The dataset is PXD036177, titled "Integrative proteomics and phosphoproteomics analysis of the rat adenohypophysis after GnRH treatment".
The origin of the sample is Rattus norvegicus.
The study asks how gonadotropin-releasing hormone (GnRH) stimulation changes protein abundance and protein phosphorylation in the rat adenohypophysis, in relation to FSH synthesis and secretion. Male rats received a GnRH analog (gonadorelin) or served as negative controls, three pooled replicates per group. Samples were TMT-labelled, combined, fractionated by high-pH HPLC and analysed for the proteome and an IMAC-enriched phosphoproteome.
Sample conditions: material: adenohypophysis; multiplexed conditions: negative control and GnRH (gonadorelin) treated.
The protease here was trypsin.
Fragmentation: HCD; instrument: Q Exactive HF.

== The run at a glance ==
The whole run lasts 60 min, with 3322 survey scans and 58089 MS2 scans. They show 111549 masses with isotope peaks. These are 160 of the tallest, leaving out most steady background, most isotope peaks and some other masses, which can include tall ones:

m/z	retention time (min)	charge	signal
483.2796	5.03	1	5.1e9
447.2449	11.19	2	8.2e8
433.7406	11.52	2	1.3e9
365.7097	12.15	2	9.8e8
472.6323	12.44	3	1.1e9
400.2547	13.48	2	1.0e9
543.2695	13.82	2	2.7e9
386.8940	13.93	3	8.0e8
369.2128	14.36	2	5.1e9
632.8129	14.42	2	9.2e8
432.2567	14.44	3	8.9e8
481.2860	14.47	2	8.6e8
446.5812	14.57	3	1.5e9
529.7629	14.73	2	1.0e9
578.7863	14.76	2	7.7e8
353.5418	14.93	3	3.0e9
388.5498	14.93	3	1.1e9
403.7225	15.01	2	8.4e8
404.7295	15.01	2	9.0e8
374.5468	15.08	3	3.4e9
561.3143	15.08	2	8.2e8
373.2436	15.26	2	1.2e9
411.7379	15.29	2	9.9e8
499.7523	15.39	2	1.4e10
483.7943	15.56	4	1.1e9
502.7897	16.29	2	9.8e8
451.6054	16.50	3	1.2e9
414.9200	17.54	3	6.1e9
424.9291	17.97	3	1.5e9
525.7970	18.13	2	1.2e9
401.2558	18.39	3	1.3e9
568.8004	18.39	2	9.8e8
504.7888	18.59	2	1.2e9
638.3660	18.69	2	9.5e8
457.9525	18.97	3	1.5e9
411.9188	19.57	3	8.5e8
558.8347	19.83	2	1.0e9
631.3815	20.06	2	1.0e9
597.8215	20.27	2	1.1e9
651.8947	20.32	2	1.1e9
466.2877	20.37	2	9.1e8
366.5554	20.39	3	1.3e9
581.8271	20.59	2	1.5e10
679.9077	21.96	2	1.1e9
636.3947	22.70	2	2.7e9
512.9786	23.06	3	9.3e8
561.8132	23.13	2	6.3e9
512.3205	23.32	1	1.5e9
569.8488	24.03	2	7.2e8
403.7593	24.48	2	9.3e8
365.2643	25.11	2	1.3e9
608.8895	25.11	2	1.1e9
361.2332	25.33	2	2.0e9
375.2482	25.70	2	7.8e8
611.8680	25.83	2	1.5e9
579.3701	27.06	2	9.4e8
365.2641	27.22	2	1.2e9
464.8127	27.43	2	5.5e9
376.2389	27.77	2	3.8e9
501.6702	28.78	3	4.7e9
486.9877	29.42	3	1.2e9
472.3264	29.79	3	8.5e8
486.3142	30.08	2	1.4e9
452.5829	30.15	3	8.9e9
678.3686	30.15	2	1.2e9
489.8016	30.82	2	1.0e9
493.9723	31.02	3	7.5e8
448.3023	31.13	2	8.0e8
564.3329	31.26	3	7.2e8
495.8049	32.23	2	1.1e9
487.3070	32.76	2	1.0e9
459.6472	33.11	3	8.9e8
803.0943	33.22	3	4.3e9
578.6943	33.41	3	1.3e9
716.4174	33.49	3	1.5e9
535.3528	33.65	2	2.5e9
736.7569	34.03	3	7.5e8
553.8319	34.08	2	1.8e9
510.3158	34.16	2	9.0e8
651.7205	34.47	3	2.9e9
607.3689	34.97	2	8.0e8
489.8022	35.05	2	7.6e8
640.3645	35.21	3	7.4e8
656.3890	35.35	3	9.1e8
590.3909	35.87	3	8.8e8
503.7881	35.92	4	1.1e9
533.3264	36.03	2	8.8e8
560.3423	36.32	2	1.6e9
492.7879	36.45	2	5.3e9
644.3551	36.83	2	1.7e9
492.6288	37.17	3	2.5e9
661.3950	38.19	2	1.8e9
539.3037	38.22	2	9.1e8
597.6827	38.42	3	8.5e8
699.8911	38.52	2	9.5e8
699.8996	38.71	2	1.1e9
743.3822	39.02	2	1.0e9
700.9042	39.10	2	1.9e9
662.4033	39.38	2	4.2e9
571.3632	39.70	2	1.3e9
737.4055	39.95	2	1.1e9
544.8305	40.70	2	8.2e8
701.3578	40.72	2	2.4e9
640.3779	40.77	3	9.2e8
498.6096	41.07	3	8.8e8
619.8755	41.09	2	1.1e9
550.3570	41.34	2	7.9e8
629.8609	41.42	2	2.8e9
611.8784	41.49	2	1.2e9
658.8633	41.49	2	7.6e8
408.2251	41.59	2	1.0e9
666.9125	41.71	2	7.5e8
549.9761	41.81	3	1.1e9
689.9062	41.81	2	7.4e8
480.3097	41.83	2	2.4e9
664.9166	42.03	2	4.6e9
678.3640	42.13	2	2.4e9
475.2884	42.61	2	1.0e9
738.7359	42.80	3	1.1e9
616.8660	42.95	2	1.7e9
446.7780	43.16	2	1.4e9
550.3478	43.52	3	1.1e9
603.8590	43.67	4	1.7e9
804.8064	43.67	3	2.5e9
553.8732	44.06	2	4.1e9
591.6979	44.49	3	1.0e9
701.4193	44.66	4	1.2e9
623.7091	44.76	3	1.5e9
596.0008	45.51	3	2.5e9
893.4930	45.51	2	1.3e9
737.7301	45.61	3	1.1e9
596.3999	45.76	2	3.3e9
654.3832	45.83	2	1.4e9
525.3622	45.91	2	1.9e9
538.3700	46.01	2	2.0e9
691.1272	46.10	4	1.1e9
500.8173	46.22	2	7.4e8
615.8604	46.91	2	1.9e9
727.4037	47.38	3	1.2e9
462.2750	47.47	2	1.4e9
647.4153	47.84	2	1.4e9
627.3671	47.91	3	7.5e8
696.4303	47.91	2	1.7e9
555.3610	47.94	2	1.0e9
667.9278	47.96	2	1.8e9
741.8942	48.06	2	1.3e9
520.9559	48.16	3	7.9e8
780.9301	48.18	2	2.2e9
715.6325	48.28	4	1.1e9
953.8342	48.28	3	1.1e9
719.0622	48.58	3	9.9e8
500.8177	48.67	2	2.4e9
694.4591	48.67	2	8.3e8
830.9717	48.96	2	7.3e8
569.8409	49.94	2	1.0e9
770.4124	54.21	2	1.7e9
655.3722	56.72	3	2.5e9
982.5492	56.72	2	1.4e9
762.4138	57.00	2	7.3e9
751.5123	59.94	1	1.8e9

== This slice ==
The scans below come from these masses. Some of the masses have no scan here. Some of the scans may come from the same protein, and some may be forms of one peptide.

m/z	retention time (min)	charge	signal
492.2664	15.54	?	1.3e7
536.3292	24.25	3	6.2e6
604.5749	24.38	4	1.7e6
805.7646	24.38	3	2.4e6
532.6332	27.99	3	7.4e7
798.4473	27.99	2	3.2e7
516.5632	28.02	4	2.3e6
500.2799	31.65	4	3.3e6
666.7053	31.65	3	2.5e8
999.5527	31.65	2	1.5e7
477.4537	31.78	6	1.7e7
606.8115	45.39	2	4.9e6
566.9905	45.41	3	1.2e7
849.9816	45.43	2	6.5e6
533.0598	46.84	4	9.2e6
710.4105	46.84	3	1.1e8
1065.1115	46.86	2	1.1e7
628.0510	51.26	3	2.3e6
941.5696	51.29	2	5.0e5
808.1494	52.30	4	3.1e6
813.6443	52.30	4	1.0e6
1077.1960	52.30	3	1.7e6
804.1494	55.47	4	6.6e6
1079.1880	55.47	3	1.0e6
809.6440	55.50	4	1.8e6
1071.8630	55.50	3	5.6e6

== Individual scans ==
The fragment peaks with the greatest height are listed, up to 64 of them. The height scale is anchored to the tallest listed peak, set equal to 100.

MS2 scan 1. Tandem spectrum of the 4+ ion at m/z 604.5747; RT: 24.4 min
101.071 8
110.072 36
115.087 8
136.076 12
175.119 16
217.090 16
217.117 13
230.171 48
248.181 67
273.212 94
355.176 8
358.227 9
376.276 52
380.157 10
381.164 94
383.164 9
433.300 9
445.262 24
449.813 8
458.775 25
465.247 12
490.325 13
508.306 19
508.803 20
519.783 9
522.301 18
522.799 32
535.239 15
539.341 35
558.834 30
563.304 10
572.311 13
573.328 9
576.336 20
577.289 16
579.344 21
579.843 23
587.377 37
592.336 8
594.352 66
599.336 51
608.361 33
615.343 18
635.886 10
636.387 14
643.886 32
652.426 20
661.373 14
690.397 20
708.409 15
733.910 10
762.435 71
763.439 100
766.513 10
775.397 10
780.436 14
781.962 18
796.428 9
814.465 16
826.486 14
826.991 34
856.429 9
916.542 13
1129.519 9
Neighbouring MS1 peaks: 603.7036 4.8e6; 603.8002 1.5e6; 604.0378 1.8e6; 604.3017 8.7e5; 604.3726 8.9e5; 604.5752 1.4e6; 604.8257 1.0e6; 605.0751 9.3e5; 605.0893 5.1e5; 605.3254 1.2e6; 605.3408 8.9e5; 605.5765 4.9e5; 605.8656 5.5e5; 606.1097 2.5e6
Assigned peaks:
ion	m/z
y1 +K[TMT6plex]	376.276
y6	916.542
y6(2+)	458.775
y7(2+) +V	508.306
y8(2+) +T	558.834
y9(2+) +A	594.352
y10(2+) +V	643.886
y11(2+) +E	708.409
y13(2+) +GS	780.436
b1 +[TMT6plex]-Q	358.227
b2 +S	445.262
b4 +PG	599.336
b6 +PC[Carbamidomethyl]	856.429
b9 +GSE	1129.519
Imm-Q	101.071
cleaved tag	230.171
Call: [TMT6plex]-QSPGPC[Carbamidomethyl]GSEVATVPETGRK[TMT6plex]
Probability correct: 0.99
Source protein: Alpha-1-inhibitor 3 (A1i3, P14046)

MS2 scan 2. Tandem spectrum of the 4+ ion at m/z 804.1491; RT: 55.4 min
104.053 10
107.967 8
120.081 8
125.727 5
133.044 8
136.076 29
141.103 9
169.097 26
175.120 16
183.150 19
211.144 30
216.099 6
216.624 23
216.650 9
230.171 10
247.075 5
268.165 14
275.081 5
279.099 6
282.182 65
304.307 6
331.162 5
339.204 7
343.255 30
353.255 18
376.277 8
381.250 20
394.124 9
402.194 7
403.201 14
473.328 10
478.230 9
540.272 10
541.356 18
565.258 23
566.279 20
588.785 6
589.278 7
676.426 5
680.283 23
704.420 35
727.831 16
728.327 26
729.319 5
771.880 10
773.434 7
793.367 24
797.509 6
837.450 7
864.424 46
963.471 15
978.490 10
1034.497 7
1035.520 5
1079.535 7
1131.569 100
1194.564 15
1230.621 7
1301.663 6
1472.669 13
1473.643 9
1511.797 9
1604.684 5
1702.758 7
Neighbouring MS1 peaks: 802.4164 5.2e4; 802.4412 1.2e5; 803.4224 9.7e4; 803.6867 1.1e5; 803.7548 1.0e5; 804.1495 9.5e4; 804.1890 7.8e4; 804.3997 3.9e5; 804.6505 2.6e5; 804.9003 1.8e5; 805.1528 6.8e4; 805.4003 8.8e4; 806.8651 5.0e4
Assigned peaks:
ion	m/z
y1 +R	175.120
y4 +STD	478.230
y5 +S	565.258
y6 +D	680.283
y7 +L	793.367
y9 +VA	963.471
y10 +A	1034.497
y11 +P	1131.569
y11(2+)	566.279
y12 +V	1230.621
y13 +A	1301.663
y15 +PL	1511.797
b1 +[TMT6plex]-L	343.255
b3 +PT	541.356
b4 +Y	704.420
b6 +C[Carbamidomethyl]N	978.490
b7 +T	1079.535
b8 +D	1194.564
b10 +YD	1472.669
b12 +MV	1702.758
a4	676.426
PA-CO internal	141.103
PA internal	169.097
PL-CO internal	183.150
PL internal	211.144
NT internal	216.099
DM internal	247.075
AVP internal	268.165
C[Carbamidomethyl]N internal	275.081
DY internal	279.099
PLA internal	282.182
AVPA internal	339.204
VPLA internal	381.250
DYD internal	394.124
Imm-M	104.053
Imm-C(cam)	133.044
Imm-Y	136.076
cleaved tag	230.171
Call: [TMT6plex]-LPTYC[Carbamidomethyl]NTDYDMVPLAVPAVALDSSTDR
Probability correct: 0.99
Source protein: Alpha-1-inhibitor 3 (A1i3, P14046)

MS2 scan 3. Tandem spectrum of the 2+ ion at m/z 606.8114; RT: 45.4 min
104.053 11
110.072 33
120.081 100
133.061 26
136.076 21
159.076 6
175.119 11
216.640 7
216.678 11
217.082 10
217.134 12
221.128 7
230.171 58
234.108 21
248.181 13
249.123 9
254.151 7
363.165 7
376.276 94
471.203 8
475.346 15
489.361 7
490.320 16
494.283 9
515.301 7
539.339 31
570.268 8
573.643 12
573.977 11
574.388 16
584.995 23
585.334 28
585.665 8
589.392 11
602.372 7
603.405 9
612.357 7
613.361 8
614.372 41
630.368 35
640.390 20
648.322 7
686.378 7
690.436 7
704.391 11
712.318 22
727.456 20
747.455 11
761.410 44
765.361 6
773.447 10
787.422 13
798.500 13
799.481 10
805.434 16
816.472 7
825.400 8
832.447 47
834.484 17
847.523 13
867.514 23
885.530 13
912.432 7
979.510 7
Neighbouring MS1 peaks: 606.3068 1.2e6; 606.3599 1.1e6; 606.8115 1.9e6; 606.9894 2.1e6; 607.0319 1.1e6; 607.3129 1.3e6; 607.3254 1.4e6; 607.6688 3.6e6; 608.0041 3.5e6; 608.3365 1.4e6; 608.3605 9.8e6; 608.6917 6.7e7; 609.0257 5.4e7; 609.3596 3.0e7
Assigned peaks:
ion	m/z
y1 +N	133.061
y2 +T	234.108
b4	630.368
b5 +M	761.410
b6 +A	832.447
b7 +F	979.510
y2-NH3	217.082
y3-H2O	363.165
b4-H2O	612.357
a4	602.372
Imm-M	104.053
Imm-F	120.081
cleaved tag	230.171
Call: [TMT6plex]-ETGLMAFTN
Probability correct: 0.99
Source protein: Alpha-1-inhibitor 3 (A1i3, P14046)

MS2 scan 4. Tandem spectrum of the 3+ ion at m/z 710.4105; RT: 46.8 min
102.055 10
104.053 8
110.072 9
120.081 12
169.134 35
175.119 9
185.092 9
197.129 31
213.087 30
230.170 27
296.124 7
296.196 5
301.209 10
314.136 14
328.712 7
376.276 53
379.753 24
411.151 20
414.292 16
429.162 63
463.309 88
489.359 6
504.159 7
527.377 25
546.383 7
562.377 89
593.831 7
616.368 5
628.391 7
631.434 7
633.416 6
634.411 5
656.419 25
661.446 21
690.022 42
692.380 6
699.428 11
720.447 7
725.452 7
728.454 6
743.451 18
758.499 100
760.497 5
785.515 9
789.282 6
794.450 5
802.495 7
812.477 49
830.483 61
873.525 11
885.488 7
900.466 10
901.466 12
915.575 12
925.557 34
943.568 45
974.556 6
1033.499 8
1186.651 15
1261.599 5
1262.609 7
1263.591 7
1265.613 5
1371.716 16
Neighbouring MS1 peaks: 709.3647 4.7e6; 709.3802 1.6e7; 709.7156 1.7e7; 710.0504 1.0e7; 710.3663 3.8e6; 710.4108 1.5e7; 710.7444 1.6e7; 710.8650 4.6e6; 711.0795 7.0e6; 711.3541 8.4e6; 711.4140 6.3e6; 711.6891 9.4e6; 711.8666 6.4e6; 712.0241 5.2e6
Assigned peaks:
ion	m/z
y1 +K[TMT6plex]	376.276
y2 +S	463.309
y3 +V	562.377
y4 +V	661.446
y5 +P	758.499
y5(2+)	379.753
y6 +D	873.525
y9 +PDT	1186.651
y9(2+)	593.831
b1 +[TMT6plex]-A	301.209
b2 +L	414.292
b3 +L	527.377
b4 +E	656.419
b5 +S	743.451
b6 +S	830.483
b7 +L	943.568
b11	1371.716
b6-H2O	812.477
b7-H2O	925.557
a7	915.575
PV-CO internal	169.134
PD-CO internal	185.092
PV internal	197.129
PD internal	213.087
PDT-H2O internal	296.124
PVV internal	296.196
PDT internal	314.136
PDTD internal	429.162
Imm-E	102.055
cleaved tag	230.170
Call: [TMT6plex]-ALLESSLPDTDPVVSK[TMT6plex]
Probability correct: 0.99
Source protein: Alpha-1-inhibitor 3 (A1i3, P14046) (or a close relative)

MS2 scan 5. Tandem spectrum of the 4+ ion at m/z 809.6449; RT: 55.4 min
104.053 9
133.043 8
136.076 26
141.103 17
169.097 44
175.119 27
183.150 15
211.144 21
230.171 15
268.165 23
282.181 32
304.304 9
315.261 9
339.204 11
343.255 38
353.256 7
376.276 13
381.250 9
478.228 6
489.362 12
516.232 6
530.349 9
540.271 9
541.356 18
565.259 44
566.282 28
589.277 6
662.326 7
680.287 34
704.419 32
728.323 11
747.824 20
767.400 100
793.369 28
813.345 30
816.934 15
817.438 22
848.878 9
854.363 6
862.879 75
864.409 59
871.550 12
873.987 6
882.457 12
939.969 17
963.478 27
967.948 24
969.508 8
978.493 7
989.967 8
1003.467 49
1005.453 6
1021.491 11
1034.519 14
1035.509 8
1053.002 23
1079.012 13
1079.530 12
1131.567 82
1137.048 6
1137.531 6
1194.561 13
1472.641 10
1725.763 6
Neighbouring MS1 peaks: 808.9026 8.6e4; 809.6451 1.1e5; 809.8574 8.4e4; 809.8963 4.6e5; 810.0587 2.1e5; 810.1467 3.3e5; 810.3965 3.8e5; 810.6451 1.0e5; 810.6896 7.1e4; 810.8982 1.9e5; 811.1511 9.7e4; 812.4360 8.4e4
Assigned peaks: none made
Call: unidentified

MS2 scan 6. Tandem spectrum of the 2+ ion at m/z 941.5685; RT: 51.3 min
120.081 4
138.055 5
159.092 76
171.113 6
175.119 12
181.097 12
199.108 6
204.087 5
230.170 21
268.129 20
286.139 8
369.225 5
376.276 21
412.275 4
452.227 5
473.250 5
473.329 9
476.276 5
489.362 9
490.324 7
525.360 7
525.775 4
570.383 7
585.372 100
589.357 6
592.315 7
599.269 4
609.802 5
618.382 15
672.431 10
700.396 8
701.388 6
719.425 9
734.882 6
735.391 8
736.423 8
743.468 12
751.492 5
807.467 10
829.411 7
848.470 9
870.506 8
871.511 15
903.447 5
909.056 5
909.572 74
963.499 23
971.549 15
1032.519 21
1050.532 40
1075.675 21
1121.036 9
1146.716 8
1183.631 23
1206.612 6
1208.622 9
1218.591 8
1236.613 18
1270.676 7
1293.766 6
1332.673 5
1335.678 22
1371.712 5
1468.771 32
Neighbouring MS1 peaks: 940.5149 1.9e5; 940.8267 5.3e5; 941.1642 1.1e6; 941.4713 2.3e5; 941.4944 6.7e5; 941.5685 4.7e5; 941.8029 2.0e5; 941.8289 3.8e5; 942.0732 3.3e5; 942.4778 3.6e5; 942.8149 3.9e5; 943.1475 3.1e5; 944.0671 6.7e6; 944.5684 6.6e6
Assigned peaks:
ion	m/z
y1 +K[TMT6plex]	376.276
y2 +L	489.362
y4 +YV	751.492
y7 +PNI	1075.675
y8 +A	1146.716
y9 +F	1293.766
b2 +[TMT6plex]-M[Oxidation]V	476.276
b3 +L	589.357
b4 +F	736.423
b5 +A	807.467
b2-CH4SO	412.275
b3-CH4SO	525.360
b4-CH4SO	672.431
b5-CH4SO	743.468
precursor-CH4SO(2+)	909.572
Imm-F	120.081
cleaved tag	230.170
Call: [TMT6plex]-M[Oxidation]VLFAPNIYVLK[TMT6plex]
Probability correct: 0.80
Runners-up: another sequence or form (0.20)
Source protein: Alpha-1-inhibitor 3 (A1i3, P14046) (or a close relative), if the peptide is right

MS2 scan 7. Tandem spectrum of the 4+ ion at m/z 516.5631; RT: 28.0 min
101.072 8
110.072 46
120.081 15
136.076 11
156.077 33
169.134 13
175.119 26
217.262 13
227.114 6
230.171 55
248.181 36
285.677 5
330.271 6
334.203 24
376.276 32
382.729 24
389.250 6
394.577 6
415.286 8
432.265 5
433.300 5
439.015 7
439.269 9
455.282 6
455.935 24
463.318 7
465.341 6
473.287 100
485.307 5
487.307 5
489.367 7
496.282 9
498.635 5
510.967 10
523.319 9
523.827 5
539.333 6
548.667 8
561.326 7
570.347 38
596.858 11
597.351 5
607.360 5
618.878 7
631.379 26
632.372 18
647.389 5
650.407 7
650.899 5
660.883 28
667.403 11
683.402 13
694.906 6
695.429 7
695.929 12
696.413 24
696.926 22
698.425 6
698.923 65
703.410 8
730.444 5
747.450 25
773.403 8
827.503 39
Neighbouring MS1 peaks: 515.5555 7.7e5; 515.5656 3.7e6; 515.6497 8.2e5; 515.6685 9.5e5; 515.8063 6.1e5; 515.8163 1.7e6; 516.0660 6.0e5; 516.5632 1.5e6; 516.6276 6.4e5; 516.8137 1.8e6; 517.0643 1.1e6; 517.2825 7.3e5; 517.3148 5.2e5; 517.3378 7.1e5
Assigned peaks:
ion	m/z
y1 +R	175.119
y3 +TI	389.250
y5 +IE	631.379
y6 +V	730.444
y7 +P	827.503
y10(2+) +PK[TMT6plex]D	698.923
y11(2+) +P	747.450
y11(3+)	498.635
b2 +K[TMT6plex]D	473.287
b3 +P	570.347
b3(2+)	285.677
b4 +P	667.403
b4(2+)	334.203
b5(2+) +P	382.729
b7(2+) +K[TMT6plex]D	618.878
b2-H2O	455.282
a1	330.271
cleaved tag	230.171
Call: K[TMT6plex]DPPPK[TMT6plex]DPVIETIR
Probability correct: 0.95
Source protein: Alpha-1-inhibitor 3 (A1i3, P14046) (or a close relative)

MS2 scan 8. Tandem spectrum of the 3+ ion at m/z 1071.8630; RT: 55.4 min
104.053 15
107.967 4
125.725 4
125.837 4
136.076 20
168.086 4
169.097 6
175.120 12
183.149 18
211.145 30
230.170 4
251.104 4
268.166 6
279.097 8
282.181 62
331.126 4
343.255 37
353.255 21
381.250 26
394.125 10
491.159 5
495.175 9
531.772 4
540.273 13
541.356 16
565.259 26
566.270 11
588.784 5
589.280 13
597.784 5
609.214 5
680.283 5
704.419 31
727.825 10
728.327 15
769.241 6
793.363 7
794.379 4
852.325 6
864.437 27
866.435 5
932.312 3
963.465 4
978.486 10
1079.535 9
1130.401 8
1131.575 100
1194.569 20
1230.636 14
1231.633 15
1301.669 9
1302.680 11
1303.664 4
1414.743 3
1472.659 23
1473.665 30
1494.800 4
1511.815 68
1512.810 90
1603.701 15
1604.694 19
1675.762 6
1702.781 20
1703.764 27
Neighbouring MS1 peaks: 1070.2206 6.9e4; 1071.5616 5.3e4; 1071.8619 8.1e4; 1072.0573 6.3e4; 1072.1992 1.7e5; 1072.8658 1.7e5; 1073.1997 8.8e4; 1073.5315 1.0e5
Same neutral mass as scan 2, at another charge and at about the same time. The peaks in common include scan 2's y5, y6, y7, y9, y11, y12, y13 and y15.
Assigned peaks:
ion	m/z
y1 +R	175.120
y5	565.259
y6 +D	680.283
y7 +L	793.363
y9 +VA	963.465
y11 +PA	1131.575
y12 +V	1230.636
y13 +A	1301.669
y14 +L	1414.743
y15 +P	1511.815
b1 +[TMT6plex]-L	343.255
b3 +PT	541.356
b4 +Y	704.419
b5 +C[Carbamidomethyl]	864.437
b6 +N	978.486
b7 +T	1079.535
b8 +D	1194.569
b10 +YD	1472.659
b11 +M	1603.701
b12 +V	1702.781
y15-NH3	1494.800
PA internal	169.097
PL-CO internal	183.149
PL internal	211.145
DY-CO internal	251.104
AVP internal	268.166
DY internal	279.097
PLA internal	282.181
NTD internal	331.126
VPLA internal	381.250
DYD internal	394.125
C[Carbamidomethyl]NTD internal	491.159
TDYD internal	495.175
Imm-M	104.053
Imm-Y	136.076
cleaved tag	230.170
y12 iso1	1231.633
y13 iso1	1302.680
b10 iso1	1473.665
y15 iso1	1512.810
b11 iso1	1604.694
Call: [TMT6plex]-LPTYC[Carbamidomethyl]NTDYDMVPLAVPAVALDSSTDR
Probability correct: 0.99
Source protein: Alpha-1-inhibitor 3 (A1i3, P14046)

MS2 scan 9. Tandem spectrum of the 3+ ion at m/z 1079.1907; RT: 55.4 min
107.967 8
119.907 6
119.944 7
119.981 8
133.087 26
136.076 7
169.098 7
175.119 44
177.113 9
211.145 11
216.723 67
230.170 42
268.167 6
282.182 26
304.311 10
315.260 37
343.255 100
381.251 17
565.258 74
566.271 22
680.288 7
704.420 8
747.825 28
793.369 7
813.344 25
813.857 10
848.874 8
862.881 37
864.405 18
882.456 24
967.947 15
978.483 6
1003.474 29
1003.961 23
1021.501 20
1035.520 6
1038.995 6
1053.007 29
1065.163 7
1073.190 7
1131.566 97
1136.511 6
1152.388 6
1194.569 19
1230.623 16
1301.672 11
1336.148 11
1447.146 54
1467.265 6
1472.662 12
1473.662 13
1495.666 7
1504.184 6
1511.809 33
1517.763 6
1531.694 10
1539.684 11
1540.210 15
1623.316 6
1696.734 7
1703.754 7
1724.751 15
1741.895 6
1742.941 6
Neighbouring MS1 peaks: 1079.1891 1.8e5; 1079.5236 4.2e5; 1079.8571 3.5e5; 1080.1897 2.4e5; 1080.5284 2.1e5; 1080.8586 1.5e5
Assigned peaks: none made
Call: no peptide assigned

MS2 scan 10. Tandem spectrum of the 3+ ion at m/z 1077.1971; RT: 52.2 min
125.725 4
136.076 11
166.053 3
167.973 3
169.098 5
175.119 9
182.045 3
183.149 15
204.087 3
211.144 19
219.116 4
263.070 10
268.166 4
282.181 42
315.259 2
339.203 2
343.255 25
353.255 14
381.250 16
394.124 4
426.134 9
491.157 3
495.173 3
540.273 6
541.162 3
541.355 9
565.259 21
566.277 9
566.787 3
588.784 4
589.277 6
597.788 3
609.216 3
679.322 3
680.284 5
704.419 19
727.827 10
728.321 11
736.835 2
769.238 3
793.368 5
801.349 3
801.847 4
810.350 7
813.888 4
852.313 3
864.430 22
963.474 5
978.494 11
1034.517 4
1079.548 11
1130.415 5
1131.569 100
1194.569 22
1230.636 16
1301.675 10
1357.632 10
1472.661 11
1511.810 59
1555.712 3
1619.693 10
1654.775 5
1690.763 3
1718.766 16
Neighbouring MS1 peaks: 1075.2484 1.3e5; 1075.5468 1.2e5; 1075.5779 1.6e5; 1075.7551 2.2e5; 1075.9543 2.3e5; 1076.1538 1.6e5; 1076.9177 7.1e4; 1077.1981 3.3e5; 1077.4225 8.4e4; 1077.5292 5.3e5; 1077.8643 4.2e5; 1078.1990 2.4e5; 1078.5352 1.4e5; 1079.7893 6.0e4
Relative to scan 2, the neutral mass is about 16.00 Da heavier. Shared peaks include scan 2's y6, y7, y9, y10, y11, y12, y13 and y15. Moved by the same mass: scan 2's b12 to 1718.766.
Assigned peaks:
ion	m/z
y1 +R	175.119
y5	565.259
y6 +D	680.284
y7 +L	793.368
y9 +VA	963.474
y10 +A	1034.517
y11 +P	1131.569
y12 +V	1230.636
y13 +A	1301.675
y15 +PL	1511.810
b1 +[TMT6plex]-L	343.255
b3 +PT	541.355
b4 +Y	704.419
b6 +C[Carbamidomethyl]N	978.494
b7 +T	1079.548
b8 +D	1194.569
b9 +Y	1357.632
b10 +D	1472.661
b11 +M[Oxidation]	1619.693
b12 +V	1718.766
b12-CH4SO	1654.775
a1	315.259
a12	1690.763
PA internal	169.098
PL-CO internal	183.149
PL internal	211.144
DM[Oxidation] internal	263.070
AVP internal	268.166
PLA internal	282.181
AVPA internal	339.203
VPLA internal	381.250
DYD internal	394.124
YDM[Oxidation] internal	426.134
C[Carbamidomethyl]NTD internal	491.157
TDYD internal	495.173
DYDM[Oxidation] internal	541.162
Imm-Y	136.076
Call: [TMT6plex]-LPTYC[Carbamidomethyl]NTDYDM[Oxidation]VPLAVPAVALDSSTDR
Probability correct: 0.99
Source protein: Alpha-1-inhibitor 3 (A1i3, P14046)

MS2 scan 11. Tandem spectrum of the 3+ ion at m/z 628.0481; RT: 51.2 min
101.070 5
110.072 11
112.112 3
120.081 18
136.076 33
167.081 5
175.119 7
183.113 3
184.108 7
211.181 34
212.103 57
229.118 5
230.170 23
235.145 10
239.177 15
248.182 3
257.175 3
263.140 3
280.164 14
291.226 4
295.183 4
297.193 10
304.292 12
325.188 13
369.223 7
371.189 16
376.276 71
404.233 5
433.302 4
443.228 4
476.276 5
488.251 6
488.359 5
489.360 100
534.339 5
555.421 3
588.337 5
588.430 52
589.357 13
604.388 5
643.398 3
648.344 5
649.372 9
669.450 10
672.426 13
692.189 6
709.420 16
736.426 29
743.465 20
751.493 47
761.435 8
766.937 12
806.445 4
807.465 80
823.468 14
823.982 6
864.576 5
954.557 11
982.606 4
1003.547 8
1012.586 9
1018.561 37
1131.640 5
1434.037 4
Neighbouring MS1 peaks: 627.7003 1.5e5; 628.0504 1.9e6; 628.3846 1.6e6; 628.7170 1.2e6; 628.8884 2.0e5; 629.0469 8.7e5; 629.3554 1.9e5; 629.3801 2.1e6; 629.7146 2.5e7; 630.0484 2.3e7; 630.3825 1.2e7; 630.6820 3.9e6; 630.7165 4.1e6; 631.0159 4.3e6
Assigned peaks:
ion	m/z
y1 +K[TMT6plex]	376.276
y2 +L	489.360
y3 +V	588.430
y4 +Y	751.493
y5 +I	864.576
b2 +[TMT6plex]-M[Oxidation]V	476.276
b3 +L	589.357
b4 +F	736.426
b5 +A	807.465
b7 +PN	1018.561
b8 +I	1131.640
b4-CH4SO	672.426
b5-CH4SO	743.465
b7-CH4SO	954.557
PN-CO internal	184.108
PN internal	212.103
YV-CO internal	235.145
YV internal	263.140
PNI internal	325.188
PNIY internal	488.251
Imm-F	120.081
Imm-Y	136.076
cleaved tag	230.170
Call: [TMT6plex]-M[Oxidation]VLFAPNIYVLK[TMT6plex]
Probability correct: 0.99
Source protein: Alpha-1-inhibitor 3 (A1i3, P14046) (or a close relative)

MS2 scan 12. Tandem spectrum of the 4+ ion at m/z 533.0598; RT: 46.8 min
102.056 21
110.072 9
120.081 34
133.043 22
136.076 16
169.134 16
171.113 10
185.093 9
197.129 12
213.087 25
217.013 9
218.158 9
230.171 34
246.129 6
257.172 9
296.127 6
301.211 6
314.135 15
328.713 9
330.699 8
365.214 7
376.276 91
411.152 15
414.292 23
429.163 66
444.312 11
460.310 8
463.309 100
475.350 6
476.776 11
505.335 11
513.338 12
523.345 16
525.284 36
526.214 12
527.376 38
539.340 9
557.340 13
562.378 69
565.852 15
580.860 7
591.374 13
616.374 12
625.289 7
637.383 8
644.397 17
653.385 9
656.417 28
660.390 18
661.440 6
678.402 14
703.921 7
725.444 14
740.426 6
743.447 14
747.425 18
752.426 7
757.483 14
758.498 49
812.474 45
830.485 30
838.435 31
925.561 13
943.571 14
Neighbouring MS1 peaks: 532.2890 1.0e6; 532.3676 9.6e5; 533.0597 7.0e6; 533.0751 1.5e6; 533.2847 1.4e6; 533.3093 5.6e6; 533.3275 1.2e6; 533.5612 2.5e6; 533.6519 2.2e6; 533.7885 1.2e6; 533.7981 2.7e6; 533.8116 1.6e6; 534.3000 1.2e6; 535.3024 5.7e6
The same neutral mass as scan 4, in a different charge state and at about the same time. The peaks in common include scan 4's b5, b6, b7, y1, y2, y3, y4 and y5.
Assigned peaks:
ion	m/z
y1 +K[TMT6plex]	376.276
y2 +S	463.309
y3 +V	562.378
y4 +V	661.440
y5 +P	758.498
b1 +[TMT6plex]-A	301.211
b2 +L	414.292
b3 +L	527.376
b4 +E	656.417
b5 +S	743.447
b6 +S	830.485
b7 +L	943.571
b5-H2O	725.444
b6-H2O	812.474
b7-H2O	925.561
PV-CO internal	169.134
PD-CO internal	185.093
PV internal	197.129
PD internal	213.087
PDT-H2O internal	296.127
PDT internal	314.135
PDTD internal	429.163
PDTDP internal	526.214
Imm-E	102.056
cleaved tag	230.171
Call: [TMT6plex]-ALLESSLPDTDPVVSK[TMT6plex]
Probability correct: 0.99
Source protein: Alpha-1-inhibitor 3 (A1i3, P14046) (or a close relative)

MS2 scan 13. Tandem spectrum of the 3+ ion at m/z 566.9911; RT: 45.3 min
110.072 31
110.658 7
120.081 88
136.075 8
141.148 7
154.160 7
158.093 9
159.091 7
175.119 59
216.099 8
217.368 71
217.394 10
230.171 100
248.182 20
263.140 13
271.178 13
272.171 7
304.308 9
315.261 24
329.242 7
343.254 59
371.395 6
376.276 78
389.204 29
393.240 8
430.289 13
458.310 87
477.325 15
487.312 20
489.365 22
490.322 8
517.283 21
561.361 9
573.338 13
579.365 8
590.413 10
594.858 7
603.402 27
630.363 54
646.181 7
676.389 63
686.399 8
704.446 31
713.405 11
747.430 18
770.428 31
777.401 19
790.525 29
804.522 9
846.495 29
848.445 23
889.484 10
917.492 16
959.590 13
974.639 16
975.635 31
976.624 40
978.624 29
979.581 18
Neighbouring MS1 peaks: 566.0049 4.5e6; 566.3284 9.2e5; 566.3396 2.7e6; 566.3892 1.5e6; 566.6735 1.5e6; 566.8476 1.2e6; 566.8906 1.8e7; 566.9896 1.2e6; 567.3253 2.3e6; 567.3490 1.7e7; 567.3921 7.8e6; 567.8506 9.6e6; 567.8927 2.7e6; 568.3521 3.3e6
Assigned peaks:
ion	m/z
y1 +K[TMT6plex]	376.276
y2 +L	489.365
y3 +N	603.402
y4 +T	704.446
b3 +[TMT6plex]-ETG	517.283
b4 +L	630.363
b5 +M[Oxidation]	777.401
b6 +A	848.445
b5-CH4SO	713.405
Imm-F	120.081
cleaved tag	230.171
Call: [TMT6plex]-ETGLM[Oxidation]AFTNLK[TMT6plex]
Probability correct: 0.99
Source protein: Alpha-1-inhibitor 3 (A1i3, P14046)

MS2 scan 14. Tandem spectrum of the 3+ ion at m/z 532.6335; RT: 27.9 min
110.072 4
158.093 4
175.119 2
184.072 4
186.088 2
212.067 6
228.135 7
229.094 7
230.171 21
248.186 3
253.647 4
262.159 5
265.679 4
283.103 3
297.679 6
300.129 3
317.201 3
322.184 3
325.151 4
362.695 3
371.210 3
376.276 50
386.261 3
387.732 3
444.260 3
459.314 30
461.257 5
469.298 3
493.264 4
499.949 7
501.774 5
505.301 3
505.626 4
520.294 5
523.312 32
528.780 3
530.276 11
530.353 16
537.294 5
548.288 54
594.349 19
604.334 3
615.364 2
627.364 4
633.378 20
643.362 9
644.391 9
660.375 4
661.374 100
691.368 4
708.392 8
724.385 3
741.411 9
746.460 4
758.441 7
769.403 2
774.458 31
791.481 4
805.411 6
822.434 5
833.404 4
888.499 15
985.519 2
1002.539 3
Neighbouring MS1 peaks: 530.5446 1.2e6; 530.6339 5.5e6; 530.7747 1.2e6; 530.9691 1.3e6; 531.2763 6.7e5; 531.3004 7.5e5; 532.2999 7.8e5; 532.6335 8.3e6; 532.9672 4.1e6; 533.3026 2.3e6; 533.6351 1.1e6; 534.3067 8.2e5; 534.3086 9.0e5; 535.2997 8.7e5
Assigned peaks:
ion	m/z
y1 +K[TMT6plex]	376.276
y2 +M[Oxidation]	523.312
y2(2+)	262.159
y3 +A	594.349
y3(2+)	297.679
y4 +N	708.392
y5 +N	822.434
b1 +[TMT6plex]-S	317.201
b3 +SG	461.257
b4 +S	548.288
b5 +L	661.374
b6 +L	774.458
b7 +N	888.499
b8 +N	1002.539
y2-CH4SO	459.314
y2-H2O	505.301
y2-NH3(2+)	253.647
y3-CH4SO	530.353
y3-CH4SO(2+)	265.679
y4-CH4SO	644.391
y4-NH3	691.368
y5-CH4SO	758.441
y5-NH3	805.411
b4-H2O	530.276
b5-H2O	643.362
b8-NH3	985.519
a4	520.294
a5	633.378
a6	746.460
NA-CO internal	158.093
NA internal	186.088
LN internal	228.135
NN internal	229.094
NNA internal	300.129
cleaved tag	230.171
Call: [TMT6plex]-SSGSLLNNAM[Oxidation]K[TMT6plex]
Probability correct: 0.99
Source protein: Alpha-1-inhibitor 3 (A1i3, P14046) (or a close relative)

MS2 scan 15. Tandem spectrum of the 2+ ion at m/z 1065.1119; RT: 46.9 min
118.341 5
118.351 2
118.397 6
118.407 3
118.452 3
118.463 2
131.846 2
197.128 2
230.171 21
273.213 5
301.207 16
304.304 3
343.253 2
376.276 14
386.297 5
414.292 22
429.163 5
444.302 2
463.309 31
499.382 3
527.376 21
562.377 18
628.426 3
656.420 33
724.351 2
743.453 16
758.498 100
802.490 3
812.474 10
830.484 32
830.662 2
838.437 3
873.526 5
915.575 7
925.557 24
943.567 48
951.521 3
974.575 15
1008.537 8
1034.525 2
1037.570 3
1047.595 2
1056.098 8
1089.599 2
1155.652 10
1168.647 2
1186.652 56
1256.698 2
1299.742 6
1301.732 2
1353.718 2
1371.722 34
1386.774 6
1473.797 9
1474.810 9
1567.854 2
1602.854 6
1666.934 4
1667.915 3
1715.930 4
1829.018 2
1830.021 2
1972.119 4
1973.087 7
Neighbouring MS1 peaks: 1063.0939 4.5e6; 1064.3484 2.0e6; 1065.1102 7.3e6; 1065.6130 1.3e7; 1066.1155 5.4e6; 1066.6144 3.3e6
Same neutral mass as scan 4, in a different charge state and at about the same time. Recurring here: that scan's b7, b11, y1, y2, y3, y5, y6 and y9.
Assigned peaks:
ion	m/z
y1 +K[TMT6plex]	376.276
y2 +S	463.309
y3 +V	562.377
y5 +PV	758.498
y6 +D	873.526
y7 +T	974.575
y8 +D	1089.599
y9 +P	1186.652
y10 +L	1299.742
y11 +S	1386.774
y12 +S	1473.797
y13 +E	1602.854
y14 +L	1715.930
y15 +L	1829.018
b1 +[TMT6plex]-A	301.207
b2 +L	414.292
b3 +L	527.376
b4 +E	656.420
b5 +S	743.453
b6 +S	830.484
b7 +L	943.567
b9 +PD	1155.652
b10 +T	1256.698
b11 +D	1371.722
b13 +PV	1567.854
y9-H2O	1168.647
b6-H2O	812.474
b7-H2O	925.557
b11-H2O	1353.718
a1	273.213
a2	386.297
a3	499.382
a4	628.426
a6	802.490
a7	915.575
precursor-H2O(2+)	1056.098
PV internal	197.128
PDTD internal	429.163
cleaved tag	230.171
y12 iso1	1474.810
y15 iso1	1830.021
Call: [TMT6plex]-ALLESSLPDTDPVVSK[TMT6plex]
Probability correct: 0.99
Source protein: Alpha-1-inhibitor 3 (A1i3, P14046) (or a close relative)

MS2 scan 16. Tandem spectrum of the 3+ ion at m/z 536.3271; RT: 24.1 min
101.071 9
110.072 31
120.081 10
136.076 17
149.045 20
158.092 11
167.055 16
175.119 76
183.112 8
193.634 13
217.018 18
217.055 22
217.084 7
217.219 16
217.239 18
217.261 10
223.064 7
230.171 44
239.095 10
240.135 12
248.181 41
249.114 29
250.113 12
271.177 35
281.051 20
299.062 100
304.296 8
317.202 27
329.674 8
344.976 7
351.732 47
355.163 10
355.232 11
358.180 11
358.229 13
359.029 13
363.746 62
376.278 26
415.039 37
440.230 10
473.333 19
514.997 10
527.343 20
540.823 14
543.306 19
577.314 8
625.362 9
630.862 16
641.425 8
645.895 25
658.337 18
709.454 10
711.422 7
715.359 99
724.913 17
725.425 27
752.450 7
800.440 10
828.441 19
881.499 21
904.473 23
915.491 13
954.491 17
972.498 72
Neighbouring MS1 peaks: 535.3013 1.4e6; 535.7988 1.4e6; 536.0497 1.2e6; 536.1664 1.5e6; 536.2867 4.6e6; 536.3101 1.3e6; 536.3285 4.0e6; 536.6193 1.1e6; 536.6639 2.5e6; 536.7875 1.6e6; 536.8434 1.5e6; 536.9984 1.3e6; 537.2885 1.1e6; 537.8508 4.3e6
Assigned peaks:
ion	m/z
y1 +K[TMT6plex]	376.278
y4(2+) +PPR	363.746
y7(2+) +PQE	540.823
y9(2+) +PL	645.895
b1 +[TMT6plex]-S	317.202
b3 +PL	527.343
b5 +PQ	752.450
b6 +E	881.499
y4-NH3	709.454
y4-NH3(2+)	355.232
Imm-Q	101.071
cleaved tag	230.171
Call: [TMT6plex]-SPLPQEPPRK[TMT6plex]
Probability correct: 0.90
Source protein: Alpha-1-inhibitor 3 (A1i3, P14046)

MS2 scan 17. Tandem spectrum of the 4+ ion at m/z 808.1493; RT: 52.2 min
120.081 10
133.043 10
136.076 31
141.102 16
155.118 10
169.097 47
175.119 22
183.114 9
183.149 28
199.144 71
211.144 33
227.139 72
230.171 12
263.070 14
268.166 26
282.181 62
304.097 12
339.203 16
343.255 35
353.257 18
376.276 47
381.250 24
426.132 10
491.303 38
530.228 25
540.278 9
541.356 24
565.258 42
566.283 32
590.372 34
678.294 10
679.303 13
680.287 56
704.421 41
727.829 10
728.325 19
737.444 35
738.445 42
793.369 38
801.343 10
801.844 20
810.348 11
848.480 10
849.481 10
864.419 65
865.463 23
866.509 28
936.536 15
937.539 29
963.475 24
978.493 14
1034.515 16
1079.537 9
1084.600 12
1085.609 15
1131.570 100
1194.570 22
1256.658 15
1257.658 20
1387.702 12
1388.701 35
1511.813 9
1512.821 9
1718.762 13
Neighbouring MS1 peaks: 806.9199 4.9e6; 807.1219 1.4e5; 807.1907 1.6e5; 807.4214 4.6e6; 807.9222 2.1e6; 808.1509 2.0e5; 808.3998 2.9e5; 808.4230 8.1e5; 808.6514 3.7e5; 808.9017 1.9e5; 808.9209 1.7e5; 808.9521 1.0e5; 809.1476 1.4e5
The same neutral mass as scan 10, at another charge and at about the same time. The peaks in common include scan 10's y1, y5, y6, y7, y9, y10, y11 and y15.
Assigned peaks:
ion	m/z
y1 +R	175.119
y5	565.258
y6 +D	680.287
y7 +L	793.369
y9 +VA	963.475
y10 +A	1034.515
y11 +P	1131.570
y11(2+)	566.283
y15	1511.813
b1 +[TMT6plex]-L	343.255
b3 +PT	541.356
b4 +Y	704.421
b6 +C[Carbamidomethyl]N	978.493
b7 +T	1079.537
b8 +D	1194.570
b12	1718.762
AVP internal	268.166
PLA internal	282.181
AVPA internal	339.203
VPLA internal	381.250
YDM[Oxidation] internal	426.132
Imm-C(cam)	133.043
Imm-Y	136.076
cleaved tag	230.171
y15 iso1	1512.821
Call: [TMT6plex]-LPTYC[Carbamidomethyl]NTDYDM[Oxidation]VPLAVPAVALDSSTDR
Probability correct: 0.99
Source protein: Alpha-1-inhibitor 3 (A1i3, P14046)

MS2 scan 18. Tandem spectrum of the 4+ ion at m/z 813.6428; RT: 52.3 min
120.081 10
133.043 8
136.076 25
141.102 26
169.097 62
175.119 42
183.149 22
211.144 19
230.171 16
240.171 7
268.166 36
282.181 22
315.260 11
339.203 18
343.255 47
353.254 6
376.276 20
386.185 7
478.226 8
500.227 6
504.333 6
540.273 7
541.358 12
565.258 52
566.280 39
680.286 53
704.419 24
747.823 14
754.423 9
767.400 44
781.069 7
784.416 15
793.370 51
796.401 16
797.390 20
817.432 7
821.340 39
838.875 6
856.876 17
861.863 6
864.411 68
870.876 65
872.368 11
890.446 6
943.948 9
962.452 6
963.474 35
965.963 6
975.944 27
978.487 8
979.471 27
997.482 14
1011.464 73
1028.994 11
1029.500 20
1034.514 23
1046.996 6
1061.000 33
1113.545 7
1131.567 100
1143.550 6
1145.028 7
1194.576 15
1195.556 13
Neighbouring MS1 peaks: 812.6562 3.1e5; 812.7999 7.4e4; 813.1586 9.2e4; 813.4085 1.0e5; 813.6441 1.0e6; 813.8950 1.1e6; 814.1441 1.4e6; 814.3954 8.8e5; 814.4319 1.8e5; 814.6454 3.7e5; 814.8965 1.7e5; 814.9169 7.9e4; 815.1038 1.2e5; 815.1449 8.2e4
Assigned peaks: none made
Call: no confident match

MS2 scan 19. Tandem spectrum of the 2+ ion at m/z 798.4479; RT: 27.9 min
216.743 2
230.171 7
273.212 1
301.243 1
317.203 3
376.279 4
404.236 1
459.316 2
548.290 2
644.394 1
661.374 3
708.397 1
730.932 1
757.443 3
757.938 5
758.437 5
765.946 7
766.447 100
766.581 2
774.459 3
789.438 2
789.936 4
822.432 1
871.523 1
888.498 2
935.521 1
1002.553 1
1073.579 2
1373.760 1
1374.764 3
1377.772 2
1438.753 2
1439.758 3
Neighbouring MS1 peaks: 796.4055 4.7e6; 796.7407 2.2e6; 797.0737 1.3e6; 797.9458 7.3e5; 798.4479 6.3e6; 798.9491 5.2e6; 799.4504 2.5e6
The same neutral mass as scan 14, at another charge and at about the same time. Recurring here: scan 14's b4, b5, b6, b7, b8, y1, y4 and y5.
Assigned peaks:
ion	m/z
y1 +K[TMT6plex]	376.279
y4 +NAM[Oxidation]	708.397
y5 +N	822.432
y6 +L	935.521
b1 +[TMT6plex]-S	317.203
b2 +S	404.236
b4 +GS	548.290
b5 +L	661.374
b6 +L	774.459
b7 +N	888.498
b8 +N	1002.553
b9 +A	1073.579
y2-CH4SO	459.316
y4-CH4SO	644.394
y5-CH4SO	758.437
y6-CH4SO	871.523
precursor-CH4SO(2+)	766.447
precursor-H2O(2+)	789.438
precursor-NH3(2+)	789.936
cleaved tag	230.171
Call: [TMT6plex]-SSGSLLNNAM[Oxidation]K[TMT6plex]
Probability correct: 0.99
Source protein: Alpha-1-inhibitor 3 (A1i3, P14046) (or a close relative)

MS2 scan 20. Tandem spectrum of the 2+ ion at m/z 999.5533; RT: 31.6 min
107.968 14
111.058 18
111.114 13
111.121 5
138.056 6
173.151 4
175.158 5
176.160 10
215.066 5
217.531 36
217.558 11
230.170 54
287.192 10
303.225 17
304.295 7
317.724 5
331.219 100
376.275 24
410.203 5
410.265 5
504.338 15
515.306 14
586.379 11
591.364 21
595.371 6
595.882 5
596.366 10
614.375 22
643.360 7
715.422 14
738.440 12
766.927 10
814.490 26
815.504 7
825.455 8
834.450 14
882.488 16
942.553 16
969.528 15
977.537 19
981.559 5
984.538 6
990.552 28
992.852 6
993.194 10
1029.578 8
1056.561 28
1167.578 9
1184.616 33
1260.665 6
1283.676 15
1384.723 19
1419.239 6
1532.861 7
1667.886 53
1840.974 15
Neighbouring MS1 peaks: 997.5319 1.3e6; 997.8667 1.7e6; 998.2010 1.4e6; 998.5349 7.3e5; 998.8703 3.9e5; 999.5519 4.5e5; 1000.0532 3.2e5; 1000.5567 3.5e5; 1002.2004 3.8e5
Assigned peaks:
ion	m/z
y1 +K[TMT6plex]	376.275
y2 +Q	504.338
y3 +S	591.364
y4 +F	738.440
y5 +S	825.455
y6 +G	882.488
y7 +S	969.528
y8 +S	1056.561
y9 +Q	1184.616
y10 +V	1283.676
y11 +T	1384.723
y14 +PSV	1667.886
y14(2+)	834.450
b1 +[TMT6plex]-T	331.219
b3 +PS	515.306
b4 +V	614.375
b5 +T	715.422
b6 +V	814.490
b7 +Q	942.553
b8 +S	1029.578
b11 +SGS	1260.665
y9-NH3	1167.578
b2-H2O	410.265
b4-H2O	596.366
a1	303.225
a4	586.379
precursor-H2O(2+)	990.552
cleaved tag	230.170
Call: [TMT6plex]-TPSVTVQSSGSFSQK[TMT6plex]
Probability correct: 0.99
Source protein: Alpha-1-inhibitor 3 (A1i3, P14046) (or a close relative)

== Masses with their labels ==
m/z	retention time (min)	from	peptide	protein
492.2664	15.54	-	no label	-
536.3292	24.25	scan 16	[TMT6plex]-SPLPQEPPRK[TMT6plex]	A1i3
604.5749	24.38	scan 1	[TMT6plex]-QSPGPC[Carbamidomethyl]GSEVATVPETGRK[TMT6plex]	A1i3
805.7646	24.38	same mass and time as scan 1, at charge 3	[TMT6plex]-QSPGPC[Carbamidomethyl]GSEVATVPETGRK[TMT6plex]	A1i3
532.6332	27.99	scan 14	[TMT6plex]-SSGSLLNNAM[Oxidation]K[TMT6plex]	A1i3 (or a close relative)
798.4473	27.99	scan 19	[TMT6plex]-SSGSLLNNAM[Oxidation]K[TMT6plex]	A1i3 (or a close relative)
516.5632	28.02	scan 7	K[TMT6plex]DPPPK[TMT6plex]DPVIETIR	A1i3 (or a close relative)
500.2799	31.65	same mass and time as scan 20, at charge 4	[TMT6plex]-TPSVTVQSSGSFSQK[TMT6plex]	A1i3 (or a close relative)
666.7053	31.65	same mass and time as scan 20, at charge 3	[TMT6plex]-TPSVTVQSSGSFSQK[TMT6plex]	A1i3 (or a close relative)
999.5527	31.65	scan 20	[TMT6plex]-TPSVTVQSSGSFSQK[TMT6plex]	A1i3 (or a close relative)
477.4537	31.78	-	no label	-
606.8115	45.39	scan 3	[TMT6plex]-ETGLMAFTN	A1i3
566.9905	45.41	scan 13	[TMT6plex]-ETGLM[Oxidation]AFTNLK[TMT6plex]	A1i3
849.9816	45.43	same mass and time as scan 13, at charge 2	[TMT6plex]-ETGLM[Oxidation]AFTNLK[TMT6plex]	A1i3
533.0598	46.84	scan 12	[TMT6plex]-ALLESSLPDTDPVVSK[TMT6plex]	A1i3 (or a close relative)
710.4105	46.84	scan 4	[TMT6plex]-ALLESSLPDTDPVVSK[TMT6plex]	A1i3 (or a close relative)
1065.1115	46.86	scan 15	[TMT6plex]-ALLESSLPDTDPVVSK[TMT6plex]	A1i3 (or a close relative)
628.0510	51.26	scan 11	[TMT6plex]-M[Oxidation]VLFAPNIYVLK[TMT6plex]	A1i3 (or a close relative)
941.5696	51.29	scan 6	[TMT6plex]-M[Oxidation]VLFAPNIYVLK[TMT6plex] (uncertain)	A1i3 (or a close relative), if the peptide is right
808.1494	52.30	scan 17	[TMT6plex]-LPTYC[Carbamidomethyl]NTDYDM[Oxidation]VPLAVPAVALDSSTDR	A1i3
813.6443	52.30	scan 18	no label	-
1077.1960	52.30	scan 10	[TMT6plex]-LPTYC[Carbamidomethyl]NTDYDM[Oxidation]VPLAVPAVALDSSTDR	A1i3
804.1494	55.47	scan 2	[TMT6plex]-LPTYC[Carbamidomethyl]NTDYDMVPLAVPAVALDSSTDR	A1i3
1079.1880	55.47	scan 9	no label	-
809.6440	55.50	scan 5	no label	-
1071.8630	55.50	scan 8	[TMT6plex]-LPTYC[Carbamidomethyl]NTDYDMVPLAVPAVALDSSTDR	A1i3

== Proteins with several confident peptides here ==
- Scans 1, 2, 3, 4, 7, 8, 10, 11, 12, 13, 14, 15, 16, 17, 19 and 20: 10 peptides of Alpha-1-inhibitor 3 (A1i3, P14046). These scans cover residues 661-671, 674-700, 713-735, 881-899, 980-991, 1085-1095, 1111-1126 and 1278-1292 of its 1477 residues. 5 of the peptides could also come from a close relative. Scan 6 may belong here too.